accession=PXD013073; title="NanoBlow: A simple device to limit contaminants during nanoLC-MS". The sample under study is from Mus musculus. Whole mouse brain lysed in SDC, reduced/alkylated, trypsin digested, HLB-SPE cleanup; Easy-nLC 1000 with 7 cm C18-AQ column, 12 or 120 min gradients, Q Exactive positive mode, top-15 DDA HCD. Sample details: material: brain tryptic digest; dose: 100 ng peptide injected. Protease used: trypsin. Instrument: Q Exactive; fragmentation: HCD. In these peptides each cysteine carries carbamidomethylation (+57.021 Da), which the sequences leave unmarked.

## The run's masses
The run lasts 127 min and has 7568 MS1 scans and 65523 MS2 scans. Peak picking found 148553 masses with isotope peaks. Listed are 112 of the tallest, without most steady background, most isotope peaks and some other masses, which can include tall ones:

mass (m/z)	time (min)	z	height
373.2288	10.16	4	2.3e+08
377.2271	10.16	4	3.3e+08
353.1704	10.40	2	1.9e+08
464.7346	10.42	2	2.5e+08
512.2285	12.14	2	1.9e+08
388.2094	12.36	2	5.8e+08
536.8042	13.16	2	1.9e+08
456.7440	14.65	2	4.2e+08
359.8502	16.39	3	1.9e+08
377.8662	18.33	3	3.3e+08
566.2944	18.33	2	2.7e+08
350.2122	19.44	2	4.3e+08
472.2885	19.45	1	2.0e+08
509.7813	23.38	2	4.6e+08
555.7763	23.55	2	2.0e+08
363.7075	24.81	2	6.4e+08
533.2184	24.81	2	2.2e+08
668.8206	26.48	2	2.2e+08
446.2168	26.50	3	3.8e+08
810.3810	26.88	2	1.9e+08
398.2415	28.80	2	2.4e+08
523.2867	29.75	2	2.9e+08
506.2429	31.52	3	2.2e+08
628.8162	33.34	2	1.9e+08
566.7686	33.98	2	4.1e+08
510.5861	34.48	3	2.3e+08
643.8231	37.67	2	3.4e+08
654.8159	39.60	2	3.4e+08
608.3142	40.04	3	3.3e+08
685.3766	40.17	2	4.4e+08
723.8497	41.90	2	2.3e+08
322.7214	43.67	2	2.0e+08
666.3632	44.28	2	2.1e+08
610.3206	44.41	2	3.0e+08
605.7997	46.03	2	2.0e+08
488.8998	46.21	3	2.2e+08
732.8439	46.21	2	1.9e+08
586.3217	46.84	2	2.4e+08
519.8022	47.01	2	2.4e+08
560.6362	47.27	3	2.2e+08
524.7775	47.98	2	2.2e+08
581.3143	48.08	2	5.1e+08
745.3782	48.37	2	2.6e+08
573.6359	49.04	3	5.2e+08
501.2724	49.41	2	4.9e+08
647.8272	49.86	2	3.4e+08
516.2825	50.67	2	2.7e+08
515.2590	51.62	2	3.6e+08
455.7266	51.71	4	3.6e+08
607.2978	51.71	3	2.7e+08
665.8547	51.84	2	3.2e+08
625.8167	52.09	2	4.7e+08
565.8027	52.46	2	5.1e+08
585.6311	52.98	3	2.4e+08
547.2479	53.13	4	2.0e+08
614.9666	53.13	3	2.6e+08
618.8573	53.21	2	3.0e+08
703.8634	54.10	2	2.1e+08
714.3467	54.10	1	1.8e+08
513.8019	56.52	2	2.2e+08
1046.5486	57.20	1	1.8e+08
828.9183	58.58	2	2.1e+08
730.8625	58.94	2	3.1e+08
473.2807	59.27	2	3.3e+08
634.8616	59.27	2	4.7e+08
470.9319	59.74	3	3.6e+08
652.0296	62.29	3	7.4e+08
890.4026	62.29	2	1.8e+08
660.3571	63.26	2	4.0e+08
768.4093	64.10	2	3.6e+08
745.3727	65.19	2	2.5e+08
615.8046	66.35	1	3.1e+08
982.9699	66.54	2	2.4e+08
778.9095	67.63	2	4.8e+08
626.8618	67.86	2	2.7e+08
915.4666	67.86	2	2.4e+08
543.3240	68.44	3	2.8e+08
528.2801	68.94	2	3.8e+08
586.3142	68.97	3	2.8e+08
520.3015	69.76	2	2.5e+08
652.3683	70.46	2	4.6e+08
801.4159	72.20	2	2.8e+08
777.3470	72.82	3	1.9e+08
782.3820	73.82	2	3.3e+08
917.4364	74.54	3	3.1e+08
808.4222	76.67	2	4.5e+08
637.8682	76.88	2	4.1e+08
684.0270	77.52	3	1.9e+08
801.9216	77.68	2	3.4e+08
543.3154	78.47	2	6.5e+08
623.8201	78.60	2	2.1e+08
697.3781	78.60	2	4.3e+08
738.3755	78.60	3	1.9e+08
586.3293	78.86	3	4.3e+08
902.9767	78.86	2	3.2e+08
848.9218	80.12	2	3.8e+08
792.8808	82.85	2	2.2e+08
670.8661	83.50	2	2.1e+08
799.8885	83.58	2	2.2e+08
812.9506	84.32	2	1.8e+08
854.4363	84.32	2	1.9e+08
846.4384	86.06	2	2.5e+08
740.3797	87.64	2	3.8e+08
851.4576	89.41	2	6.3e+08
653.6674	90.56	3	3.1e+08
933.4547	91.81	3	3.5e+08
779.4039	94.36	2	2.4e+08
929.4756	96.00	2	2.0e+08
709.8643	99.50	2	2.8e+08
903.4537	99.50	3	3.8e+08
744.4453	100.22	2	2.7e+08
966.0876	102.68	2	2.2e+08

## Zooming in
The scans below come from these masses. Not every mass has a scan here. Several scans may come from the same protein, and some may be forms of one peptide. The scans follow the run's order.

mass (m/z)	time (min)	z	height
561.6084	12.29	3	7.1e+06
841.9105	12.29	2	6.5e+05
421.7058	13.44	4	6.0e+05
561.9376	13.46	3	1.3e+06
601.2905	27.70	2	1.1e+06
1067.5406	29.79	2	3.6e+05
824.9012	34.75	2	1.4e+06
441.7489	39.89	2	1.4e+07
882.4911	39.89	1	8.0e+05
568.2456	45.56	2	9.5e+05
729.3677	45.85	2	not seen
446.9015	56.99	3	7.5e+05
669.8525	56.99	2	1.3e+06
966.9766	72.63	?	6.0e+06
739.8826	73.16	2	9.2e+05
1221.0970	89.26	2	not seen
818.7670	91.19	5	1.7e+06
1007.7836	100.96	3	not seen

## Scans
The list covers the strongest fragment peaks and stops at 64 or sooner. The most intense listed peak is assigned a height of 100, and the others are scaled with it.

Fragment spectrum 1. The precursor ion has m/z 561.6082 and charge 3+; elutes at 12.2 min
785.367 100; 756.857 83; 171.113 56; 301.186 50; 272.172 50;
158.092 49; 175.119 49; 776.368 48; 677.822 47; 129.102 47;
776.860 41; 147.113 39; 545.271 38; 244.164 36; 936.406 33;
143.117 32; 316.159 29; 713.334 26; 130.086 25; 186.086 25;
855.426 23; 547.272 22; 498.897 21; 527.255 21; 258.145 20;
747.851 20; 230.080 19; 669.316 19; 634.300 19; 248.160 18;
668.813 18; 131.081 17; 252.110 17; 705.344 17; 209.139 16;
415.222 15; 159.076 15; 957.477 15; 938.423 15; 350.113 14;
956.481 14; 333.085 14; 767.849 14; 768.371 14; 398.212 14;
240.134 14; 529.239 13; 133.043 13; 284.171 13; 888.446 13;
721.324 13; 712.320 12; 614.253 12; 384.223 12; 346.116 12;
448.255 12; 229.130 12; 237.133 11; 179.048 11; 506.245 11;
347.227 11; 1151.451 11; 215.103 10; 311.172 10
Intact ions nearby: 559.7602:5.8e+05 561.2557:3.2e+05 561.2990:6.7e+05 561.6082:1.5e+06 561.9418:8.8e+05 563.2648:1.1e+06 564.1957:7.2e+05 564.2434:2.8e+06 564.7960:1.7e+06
Matches:
1) LGSASSSHTSIQENHK [99%]
From: Calcium/calmodulin-dependent protein kinase type IV (Camk4, P08414)
Explained peaks:
129.102,y1-H2O
130.086,y1-NH3
131.081,int(SA-CO)
143.117,a2
147.113,y1
159.076,int(SA)
171.113,b2
240.134,b3-H2O
252.110,int(NH)
258.145,b3
284.171,y2
311.172,b4-H2O
398.212,y3
527.255,y4
547.272,y9²⁺
634.300,y11²⁺
668.813,y12-H2O²⁺
669.316,y12-NH3²⁺
677.822,y12²⁺
713.334,y13²⁺
747.851,y14-H2O²⁺
756.857,y14²⁺
776.368,y15-H2O²⁺
776.860,y15-NH3²⁺
785.367,y15²⁺
855.426,y7
956.481,y8
957.477,y8 13C

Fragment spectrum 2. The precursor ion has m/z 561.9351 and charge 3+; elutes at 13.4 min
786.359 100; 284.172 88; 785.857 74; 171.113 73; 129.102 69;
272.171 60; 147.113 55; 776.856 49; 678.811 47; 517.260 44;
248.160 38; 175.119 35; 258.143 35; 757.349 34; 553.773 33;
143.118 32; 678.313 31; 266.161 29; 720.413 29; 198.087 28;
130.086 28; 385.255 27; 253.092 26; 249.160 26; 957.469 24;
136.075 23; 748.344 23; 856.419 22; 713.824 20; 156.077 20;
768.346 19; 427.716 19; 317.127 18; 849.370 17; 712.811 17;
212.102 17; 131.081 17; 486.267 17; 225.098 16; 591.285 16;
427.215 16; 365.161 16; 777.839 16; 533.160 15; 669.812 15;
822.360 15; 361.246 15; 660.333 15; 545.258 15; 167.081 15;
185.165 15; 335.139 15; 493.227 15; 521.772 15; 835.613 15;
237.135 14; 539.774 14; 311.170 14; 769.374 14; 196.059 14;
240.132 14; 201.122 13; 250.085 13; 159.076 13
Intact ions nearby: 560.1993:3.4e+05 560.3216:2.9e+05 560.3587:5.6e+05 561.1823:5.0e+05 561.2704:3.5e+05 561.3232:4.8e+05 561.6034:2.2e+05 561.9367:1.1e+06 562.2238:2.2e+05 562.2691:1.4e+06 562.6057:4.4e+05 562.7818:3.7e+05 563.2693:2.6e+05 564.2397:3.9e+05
Compared with scan 1, this peptide measures about 0.98 Da heavier. Shared peaks include scan 1's b2, b3, y1 and y2. Moved by the same mass, divided by the ion's charge: that scan's y7 to 856.419, y8 to 957.469, y12²⁺ to 678.313, y13²⁺ to 713.824, y14²⁺ to 757.349.
Matches:
1) LGSASSSHTSIQEN(+0.98)HK [85%]
2) LGSASSSHTSIQ(+0.98)ENHK [15%]
Too few site-determining ions to place the modification firmly.
From: Calcium/calmodulin-dependent protein kinase type IV (Camk4, P08414)
Explained peaks (first sequence):
129.102,y1-H2O
130.086,y1-NH3
143.118,a2
147.113,y1
171.113,b2
240.132,b3-H2O
258.143,b3
266.161,y2-H2O
284.172,y2
311.170,b4-H2O
591.285,y10²⁺
669.812,y12-NH3²⁺
678.313,y12²⁺
678.811,y12²⁺ 13C
713.824,y13²⁺
748.344,y14-H2O²⁺
757.349,y14²⁺
769.374,y6
776.856,y15-H2O²⁺
785.857,y15²⁺
786.359,y15²⁺ 13C
856.419,y7
957.469,y8

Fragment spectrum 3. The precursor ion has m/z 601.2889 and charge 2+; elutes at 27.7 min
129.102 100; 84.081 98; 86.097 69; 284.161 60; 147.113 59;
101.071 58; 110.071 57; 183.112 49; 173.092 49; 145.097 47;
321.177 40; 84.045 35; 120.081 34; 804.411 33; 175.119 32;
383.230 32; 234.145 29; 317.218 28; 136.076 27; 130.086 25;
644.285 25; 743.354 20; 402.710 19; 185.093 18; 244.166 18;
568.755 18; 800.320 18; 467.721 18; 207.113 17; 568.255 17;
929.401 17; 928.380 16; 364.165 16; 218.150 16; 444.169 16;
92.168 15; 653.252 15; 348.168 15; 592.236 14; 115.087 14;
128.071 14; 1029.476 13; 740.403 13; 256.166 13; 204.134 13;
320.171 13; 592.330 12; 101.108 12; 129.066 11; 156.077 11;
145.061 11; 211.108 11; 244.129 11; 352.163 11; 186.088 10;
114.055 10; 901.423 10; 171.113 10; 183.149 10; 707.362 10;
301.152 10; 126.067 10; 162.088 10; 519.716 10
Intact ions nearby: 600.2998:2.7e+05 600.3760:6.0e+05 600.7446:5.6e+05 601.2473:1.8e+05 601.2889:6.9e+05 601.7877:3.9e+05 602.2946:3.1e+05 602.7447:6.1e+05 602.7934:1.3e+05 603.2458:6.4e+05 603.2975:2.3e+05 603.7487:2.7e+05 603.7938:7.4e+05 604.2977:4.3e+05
Matches:
1) TAAGSAVSICQH [85%]
From: Huntingtin (Htt, P42859)
Explained peaks:
84.045,immonium Q-NH3
86.097,immonium L/I
101.071,immonium Q
110.071,immonium H
145.097,a2
156.077,y1
173.092,b2
244.129,b3
301.152,b4
444.169,y3
644.285,y5
740.403,b9-H2O
743.354,y6
901.423,y8
1029.476,y10

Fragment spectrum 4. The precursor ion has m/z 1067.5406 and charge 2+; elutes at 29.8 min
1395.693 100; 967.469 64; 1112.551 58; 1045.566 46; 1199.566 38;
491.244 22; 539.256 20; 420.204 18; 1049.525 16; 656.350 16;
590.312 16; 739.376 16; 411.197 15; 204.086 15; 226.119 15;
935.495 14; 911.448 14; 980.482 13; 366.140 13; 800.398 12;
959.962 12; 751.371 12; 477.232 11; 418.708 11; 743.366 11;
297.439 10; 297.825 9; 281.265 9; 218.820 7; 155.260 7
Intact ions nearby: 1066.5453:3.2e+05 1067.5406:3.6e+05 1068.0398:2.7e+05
Matches:
1) LSPQGQQPVSPQSGSPQQQR [90%]
From: Synapsin-3 (Syn3, Q8JZP2)
Explained peaks:
226.119,int(PQ)
411.197,int(PQGQ)
539.256,int(PQGQQ)
656.350,y5
739.376,b7
743.366,y6
800.398,y7
935.495,b9
967.469,y18²⁺
1112.551,y10
1199.566,y11
1395.693,y13

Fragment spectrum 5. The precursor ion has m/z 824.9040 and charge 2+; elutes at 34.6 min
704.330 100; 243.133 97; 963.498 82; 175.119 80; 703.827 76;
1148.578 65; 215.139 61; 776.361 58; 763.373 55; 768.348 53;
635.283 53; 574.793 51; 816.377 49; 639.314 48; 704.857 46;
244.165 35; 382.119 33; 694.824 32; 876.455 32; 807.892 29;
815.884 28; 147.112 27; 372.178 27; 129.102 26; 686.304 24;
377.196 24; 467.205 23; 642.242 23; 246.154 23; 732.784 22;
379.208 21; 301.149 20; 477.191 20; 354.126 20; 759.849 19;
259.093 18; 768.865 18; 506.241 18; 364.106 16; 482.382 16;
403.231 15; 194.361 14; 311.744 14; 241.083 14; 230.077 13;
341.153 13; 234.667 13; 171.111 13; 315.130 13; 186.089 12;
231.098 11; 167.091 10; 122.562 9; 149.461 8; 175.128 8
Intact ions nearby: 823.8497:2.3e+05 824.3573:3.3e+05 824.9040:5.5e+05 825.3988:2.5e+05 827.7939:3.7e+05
Matches:
1) LEEEGQSLKEEMAR [99%]
From: Glial fibrillary acidic protein (Gfap, P03995)
Explained peaks:
175.119,y1
186.089,int(GQ)
215.139,a2
231.098,int(EE-CO)
241.083,int(EE-H2O)
243.133,b2
246.154,y2
259.093,int(EE)
315.130,int(EGQ)
372.178,b3
377.196,y3
506.241,y4
574.793,y10²⁺
635.283,y5
639.314,y11²⁺
686.304,b6
694.824,y12-H2O²⁺
703.827,y12²⁺
704.330,y12²⁺ 13C
759.849,y13-NH3²⁺
763.373,y6
768.348,y13²⁺
815.884,parent-H2O²⁺
816.377,parent-NH3²⁺
876.455,y7
963.498,y8
1148.578,y10

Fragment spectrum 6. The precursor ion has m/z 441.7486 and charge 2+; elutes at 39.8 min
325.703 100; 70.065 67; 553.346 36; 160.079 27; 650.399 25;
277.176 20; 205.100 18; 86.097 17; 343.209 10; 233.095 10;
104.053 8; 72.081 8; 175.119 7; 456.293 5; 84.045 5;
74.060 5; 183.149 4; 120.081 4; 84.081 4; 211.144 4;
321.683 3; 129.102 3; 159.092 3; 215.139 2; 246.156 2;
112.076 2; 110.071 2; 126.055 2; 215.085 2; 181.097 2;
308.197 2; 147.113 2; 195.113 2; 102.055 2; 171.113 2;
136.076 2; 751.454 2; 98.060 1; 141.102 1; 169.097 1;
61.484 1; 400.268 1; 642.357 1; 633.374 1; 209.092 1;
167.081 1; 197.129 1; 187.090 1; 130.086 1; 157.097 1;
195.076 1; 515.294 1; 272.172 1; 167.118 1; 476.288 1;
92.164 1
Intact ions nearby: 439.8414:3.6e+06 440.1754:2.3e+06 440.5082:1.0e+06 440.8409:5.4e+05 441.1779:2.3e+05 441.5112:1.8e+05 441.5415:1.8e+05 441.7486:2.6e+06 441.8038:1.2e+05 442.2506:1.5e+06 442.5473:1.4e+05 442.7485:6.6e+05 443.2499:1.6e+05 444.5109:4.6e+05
Matches:
1) MTPPLPAR [99%]
From: Glial fibrillary acidic protein (Gfap, P03995)
Explained peaks:
70.065,immonium P
74.060,immonium T
86.097,immonium L/I
104.053,immonium M
141.102,int(PA-CO)
167.118,int(PP-CO)
169.097,int(PA)
175.119,y1
183.149,int(PL-CO)
195.113,int(PP)
205.100,a2
211.144,int(PL)
215.085,b2-H2O
233.095,b2
246.156,y2
277.176,y5²⁺
308.197,int(PPL)
325.703,y6²⁺
343.209,y3
456.293,y4
476.288,int(PPLPA)
553.346,y5
633.374,y6-NH3
650.399,y6
751.454,y7

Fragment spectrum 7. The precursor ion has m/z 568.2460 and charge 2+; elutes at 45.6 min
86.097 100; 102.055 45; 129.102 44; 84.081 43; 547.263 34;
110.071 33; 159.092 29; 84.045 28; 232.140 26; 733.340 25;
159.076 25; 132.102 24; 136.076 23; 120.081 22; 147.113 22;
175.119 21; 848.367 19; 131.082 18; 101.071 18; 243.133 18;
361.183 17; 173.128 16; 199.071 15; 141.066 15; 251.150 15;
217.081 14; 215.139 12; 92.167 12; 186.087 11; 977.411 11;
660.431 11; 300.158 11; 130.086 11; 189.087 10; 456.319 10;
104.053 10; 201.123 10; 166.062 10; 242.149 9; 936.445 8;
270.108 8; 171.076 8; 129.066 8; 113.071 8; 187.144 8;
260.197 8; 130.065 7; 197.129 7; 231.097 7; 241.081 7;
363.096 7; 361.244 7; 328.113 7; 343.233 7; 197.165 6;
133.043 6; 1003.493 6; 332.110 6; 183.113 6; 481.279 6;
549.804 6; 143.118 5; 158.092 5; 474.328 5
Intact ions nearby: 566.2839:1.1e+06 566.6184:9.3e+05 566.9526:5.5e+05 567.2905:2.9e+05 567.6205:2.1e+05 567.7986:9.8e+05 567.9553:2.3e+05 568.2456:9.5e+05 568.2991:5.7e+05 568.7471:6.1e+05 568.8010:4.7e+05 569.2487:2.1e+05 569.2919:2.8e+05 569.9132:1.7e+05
Matches:
1) ASEDWWEGR [99%]
From: SLIT-ROBO Rho GTPase-activating protein 3 (Srgap3, Q812A2) (or a close relative)
Explained peaks:
84.045,immonium E-H2O
102.055,immonium E
131.082,a2
141.066,b2-H2O
158.092,y1-NH3
159.076,b2
159.092,immonium W
175.119,y1
232.140,y2
270.108,b3-H2O
332.110,int(SED)
361.183,y3
547.263,y4
733.340,y5
848.367,y6
977.411,y7

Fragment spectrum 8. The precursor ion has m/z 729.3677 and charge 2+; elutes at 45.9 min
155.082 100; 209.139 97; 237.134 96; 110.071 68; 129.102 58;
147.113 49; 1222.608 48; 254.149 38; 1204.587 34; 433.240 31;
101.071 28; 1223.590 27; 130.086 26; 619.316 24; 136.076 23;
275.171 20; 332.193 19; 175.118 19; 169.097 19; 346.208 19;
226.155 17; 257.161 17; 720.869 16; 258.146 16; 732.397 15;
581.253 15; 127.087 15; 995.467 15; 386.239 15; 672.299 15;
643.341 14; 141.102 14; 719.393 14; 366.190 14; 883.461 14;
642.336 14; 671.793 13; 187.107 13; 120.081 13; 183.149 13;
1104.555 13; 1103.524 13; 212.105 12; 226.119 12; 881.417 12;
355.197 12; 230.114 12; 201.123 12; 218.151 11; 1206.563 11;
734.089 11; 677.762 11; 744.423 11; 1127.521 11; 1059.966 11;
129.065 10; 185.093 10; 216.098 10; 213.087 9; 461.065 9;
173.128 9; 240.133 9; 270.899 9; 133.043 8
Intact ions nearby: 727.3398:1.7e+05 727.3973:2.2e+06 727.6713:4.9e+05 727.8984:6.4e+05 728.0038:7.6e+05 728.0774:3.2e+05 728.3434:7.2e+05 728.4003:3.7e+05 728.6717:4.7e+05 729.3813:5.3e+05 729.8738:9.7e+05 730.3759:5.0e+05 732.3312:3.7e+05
Matches:
1) PGVTNEQLWSAQK [99%]
From: Sideroflexin-5 (Sfxn5, Q925N0)
Explained peaks:
101.071,immonium Q
127.087,a2
129.102,y1-H2O
130.086,y1-NH3
147.113,y1
155.082,b2
226.155,a3
254.149,b3
257.161,y2-H2O
258.146,y2-NH3
275.171,y2
346.208,y3
355.197,b4
433.240,y4
581.253,b6-NH3
619.316,y5
732.397,y6
1204.587,y10

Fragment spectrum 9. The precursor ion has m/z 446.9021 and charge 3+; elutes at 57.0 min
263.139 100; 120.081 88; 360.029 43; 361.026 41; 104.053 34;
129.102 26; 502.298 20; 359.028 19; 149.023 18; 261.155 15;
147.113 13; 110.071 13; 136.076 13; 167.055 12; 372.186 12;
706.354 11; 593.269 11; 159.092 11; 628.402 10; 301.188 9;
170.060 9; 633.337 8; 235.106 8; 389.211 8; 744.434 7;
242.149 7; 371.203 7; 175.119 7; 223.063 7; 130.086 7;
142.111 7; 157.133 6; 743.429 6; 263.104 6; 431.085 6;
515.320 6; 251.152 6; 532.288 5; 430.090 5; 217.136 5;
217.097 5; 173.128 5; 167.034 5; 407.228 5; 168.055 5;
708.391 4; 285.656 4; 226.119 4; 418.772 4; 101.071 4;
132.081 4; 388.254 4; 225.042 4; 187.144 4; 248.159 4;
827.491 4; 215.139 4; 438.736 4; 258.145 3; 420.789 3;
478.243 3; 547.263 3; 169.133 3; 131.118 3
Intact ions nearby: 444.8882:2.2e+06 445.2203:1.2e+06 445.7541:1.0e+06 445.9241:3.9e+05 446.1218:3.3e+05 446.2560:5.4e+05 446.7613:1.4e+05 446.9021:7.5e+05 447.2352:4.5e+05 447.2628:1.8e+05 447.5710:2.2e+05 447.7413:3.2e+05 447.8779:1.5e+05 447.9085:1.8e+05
Matches:
1) KWYDLMIQNK [99%]
From: Succinate-semialdehyde dehydrogenase, mitochondrial (Aldh5a1, Q8BWF0)
Explained peaks:
101.071,immonium Q
104.053,immonium M
129.102,y1-H2O
130.086,y1-NH3
136.076,immonium Y
147.113,y1
159.092,immonium W
261.155,y2
371.203,y3-H2O
372.186,y3-NH3
389.211,y3
478.243,b3
502.298,y4
593.269,b4
633.337,y5
706.354,b5

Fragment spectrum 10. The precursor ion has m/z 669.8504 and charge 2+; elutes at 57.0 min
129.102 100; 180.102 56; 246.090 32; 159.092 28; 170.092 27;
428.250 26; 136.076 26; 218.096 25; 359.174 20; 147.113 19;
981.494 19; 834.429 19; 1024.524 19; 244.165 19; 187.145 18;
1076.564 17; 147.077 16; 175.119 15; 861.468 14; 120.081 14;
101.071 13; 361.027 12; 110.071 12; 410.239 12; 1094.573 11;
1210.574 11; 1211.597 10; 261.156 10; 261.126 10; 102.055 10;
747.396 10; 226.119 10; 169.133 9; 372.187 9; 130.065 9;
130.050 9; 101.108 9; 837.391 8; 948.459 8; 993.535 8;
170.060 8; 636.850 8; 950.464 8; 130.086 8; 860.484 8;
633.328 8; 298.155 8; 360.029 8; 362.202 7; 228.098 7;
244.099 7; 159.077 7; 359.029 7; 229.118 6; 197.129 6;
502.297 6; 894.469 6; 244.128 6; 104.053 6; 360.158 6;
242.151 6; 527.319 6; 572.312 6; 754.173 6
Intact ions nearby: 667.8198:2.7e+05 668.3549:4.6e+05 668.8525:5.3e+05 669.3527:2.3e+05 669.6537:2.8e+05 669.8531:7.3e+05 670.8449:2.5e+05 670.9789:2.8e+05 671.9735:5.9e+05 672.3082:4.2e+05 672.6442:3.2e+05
The same neutral mass as scan 9, in a different charge state and at about the same time. The peaks in common include scan 9's y1, y2, y4 and y5.
Matches:
1) KWYDLMIQNK [99%]
From: Succinate-semialdehyde dehydrogenase, mitochondrial (Aldh5a1, Q8BWF0)
Explained peaks:
101.071,immonium Q
101.108,a1
104.053,immonium M
129.102,y1-H2O
130.086,y1-NH3
136.076,immonium Y
147.113,y1
159.092,immonium W
244.128,y2-NH3
261.156,y2
298.155,b2-NH3
360.158,int(DLM)
372.187,y3-NH3
502.297,y4
633.328,y5
837.391,b6
950.464,b7
1024.524,y8
1210.574,y9

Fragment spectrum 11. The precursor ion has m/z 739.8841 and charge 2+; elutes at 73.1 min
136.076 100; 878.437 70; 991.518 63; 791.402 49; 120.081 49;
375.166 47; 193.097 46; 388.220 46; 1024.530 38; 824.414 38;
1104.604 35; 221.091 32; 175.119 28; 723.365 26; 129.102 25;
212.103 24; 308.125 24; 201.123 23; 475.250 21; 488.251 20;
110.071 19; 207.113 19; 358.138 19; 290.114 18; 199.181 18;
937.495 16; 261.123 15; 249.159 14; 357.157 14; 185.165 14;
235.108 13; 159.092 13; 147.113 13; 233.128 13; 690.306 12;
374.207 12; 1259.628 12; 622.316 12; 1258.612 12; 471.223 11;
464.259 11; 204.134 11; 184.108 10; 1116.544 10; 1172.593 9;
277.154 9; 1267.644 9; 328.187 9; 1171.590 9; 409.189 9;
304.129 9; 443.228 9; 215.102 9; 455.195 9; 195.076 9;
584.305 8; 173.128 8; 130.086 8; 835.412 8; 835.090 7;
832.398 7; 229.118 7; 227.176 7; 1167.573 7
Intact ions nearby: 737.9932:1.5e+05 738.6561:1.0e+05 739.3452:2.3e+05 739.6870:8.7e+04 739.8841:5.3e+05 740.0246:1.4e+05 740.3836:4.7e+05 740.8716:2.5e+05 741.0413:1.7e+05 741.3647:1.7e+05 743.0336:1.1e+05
Matches:
1) NPYLLSPTEAFAR [99%]
From: Disks large-associated protein 4 (Dlgap4, B1AZP2)
Explained peaks:
120.081,immonium F
136.076,immonium Y
173.128,int(LS-CO)
175.119,y1
184.108,a2
195.076,b2-NH3
199.181,int(LL-CO)
201.123,int(LS)
212.103,b2
227.176,int(LL)
233.128,int(PY-CO)
249.159,int(YL-CO)
261.123,int(PY)
277.154,int(YL)
357.157,b3-H2O
358.138,b3-NH3
374.207,int(PYL)
375.166,b3
464.259,y4
471.223,b4-NH3
488.251,b4
584.305,b5-NH3
791.402,y7
878.437,y8
991.518,y9
1104.604,y10
Likely co-fragmented peptide: GYSFSLTTFSPSGK (2+, m/z 739.86): y1 147.113, y2 204.134, b2 221.091, b3 308.125, y4 388.220, b4 455.195, y5 475.250, y6 622.316, y7 723.365, y8 824.414, y9 937.495, y10 1024.530

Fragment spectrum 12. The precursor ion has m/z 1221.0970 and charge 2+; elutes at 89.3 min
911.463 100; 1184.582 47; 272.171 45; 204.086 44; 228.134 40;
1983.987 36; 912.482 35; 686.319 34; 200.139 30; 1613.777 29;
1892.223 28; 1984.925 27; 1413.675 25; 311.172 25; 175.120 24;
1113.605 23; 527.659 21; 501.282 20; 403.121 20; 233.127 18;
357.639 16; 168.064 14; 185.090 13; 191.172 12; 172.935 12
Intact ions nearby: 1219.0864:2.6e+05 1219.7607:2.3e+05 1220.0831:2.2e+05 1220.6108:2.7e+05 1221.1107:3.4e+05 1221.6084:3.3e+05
Matches: no confident match

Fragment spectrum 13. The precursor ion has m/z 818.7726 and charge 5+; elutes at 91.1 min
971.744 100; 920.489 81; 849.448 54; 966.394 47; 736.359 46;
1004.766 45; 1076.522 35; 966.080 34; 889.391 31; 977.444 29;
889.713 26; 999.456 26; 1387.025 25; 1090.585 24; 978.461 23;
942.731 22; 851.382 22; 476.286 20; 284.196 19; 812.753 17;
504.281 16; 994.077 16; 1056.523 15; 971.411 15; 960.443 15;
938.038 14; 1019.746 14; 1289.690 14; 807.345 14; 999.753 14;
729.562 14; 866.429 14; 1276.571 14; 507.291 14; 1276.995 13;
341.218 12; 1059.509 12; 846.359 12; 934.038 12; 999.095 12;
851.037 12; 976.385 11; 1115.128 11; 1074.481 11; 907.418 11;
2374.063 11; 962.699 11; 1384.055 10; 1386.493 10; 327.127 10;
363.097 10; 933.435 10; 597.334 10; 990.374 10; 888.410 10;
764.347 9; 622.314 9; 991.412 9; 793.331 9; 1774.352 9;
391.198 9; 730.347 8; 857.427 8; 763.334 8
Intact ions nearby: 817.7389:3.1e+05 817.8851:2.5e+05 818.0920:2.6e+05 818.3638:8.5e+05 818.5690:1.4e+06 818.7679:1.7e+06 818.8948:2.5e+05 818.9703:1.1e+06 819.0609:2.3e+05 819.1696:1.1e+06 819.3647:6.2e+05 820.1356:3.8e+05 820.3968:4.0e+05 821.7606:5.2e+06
Matches: no reliable match

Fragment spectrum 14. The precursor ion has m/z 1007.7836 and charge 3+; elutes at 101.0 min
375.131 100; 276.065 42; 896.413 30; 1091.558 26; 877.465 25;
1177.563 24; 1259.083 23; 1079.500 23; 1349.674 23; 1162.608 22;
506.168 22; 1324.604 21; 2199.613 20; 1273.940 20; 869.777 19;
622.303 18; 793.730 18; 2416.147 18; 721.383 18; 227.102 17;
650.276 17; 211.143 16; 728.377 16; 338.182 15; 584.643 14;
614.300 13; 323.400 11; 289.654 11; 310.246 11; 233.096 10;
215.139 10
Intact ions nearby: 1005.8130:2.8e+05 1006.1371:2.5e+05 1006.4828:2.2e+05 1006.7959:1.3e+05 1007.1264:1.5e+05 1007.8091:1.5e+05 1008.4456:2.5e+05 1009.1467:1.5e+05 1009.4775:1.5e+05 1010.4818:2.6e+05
Matches:
1) CDVMYGIEDTQDTMSLAVDGVVFHYR [90%]
From: Versican core protein (Vcan, Q62059)
Explained peaks:
233.096,int(TM)
276.065,b2
338.182,y2
375.131,b3
506.168,b4
622.303,y4
721.383,y5
877.465,y7
1091.558,y9
1162.608,y10

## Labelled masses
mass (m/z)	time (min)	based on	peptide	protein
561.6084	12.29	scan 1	LGSASSSHTSIQENHK	Camk4
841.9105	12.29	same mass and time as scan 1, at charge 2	LGSASSSHTSIQENHK	Camk4
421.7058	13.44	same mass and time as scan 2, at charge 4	LGSASSSHTSIQEN(+0.98)HK (site uncertain)	Camk4
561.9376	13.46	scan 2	LGSASSSHTSIQEN(+0.98)HK (site uncertain)	Camk4
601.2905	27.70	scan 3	TAAGSAVSICQH	Htt
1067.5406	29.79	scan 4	LSPQGQQPVSPQSGSPQQQR	Syn3
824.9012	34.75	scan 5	LEEEGQSLKEEMAR	Gfap
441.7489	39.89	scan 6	MTPPLPAR	Gfap
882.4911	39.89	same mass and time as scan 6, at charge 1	MTPPLPAR	Gfap
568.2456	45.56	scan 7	ASEDWWEGR	Srgap3 (or a close relative)
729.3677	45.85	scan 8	PGVTNEQLWSAQK	Sfxn5
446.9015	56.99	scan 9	KWYDLMIQNK	Aldh5a1
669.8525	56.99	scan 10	KWYDLMIQNK	Aldh5a1
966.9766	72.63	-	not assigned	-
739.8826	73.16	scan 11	NPYLLSPTEAFAR	Dlgap4
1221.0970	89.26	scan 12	not assigned	-
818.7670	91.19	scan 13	not assigned	-
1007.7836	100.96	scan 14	CDVMYGIEDTQDTMSLAVDGVVFHYR	Vcan

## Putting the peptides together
- Scans 5 and 6: 2 peptides of Glial fibrillary acidic protein (Gfap, P03995). These scans cover residues 39-46 and 328-341 of its 430 residues.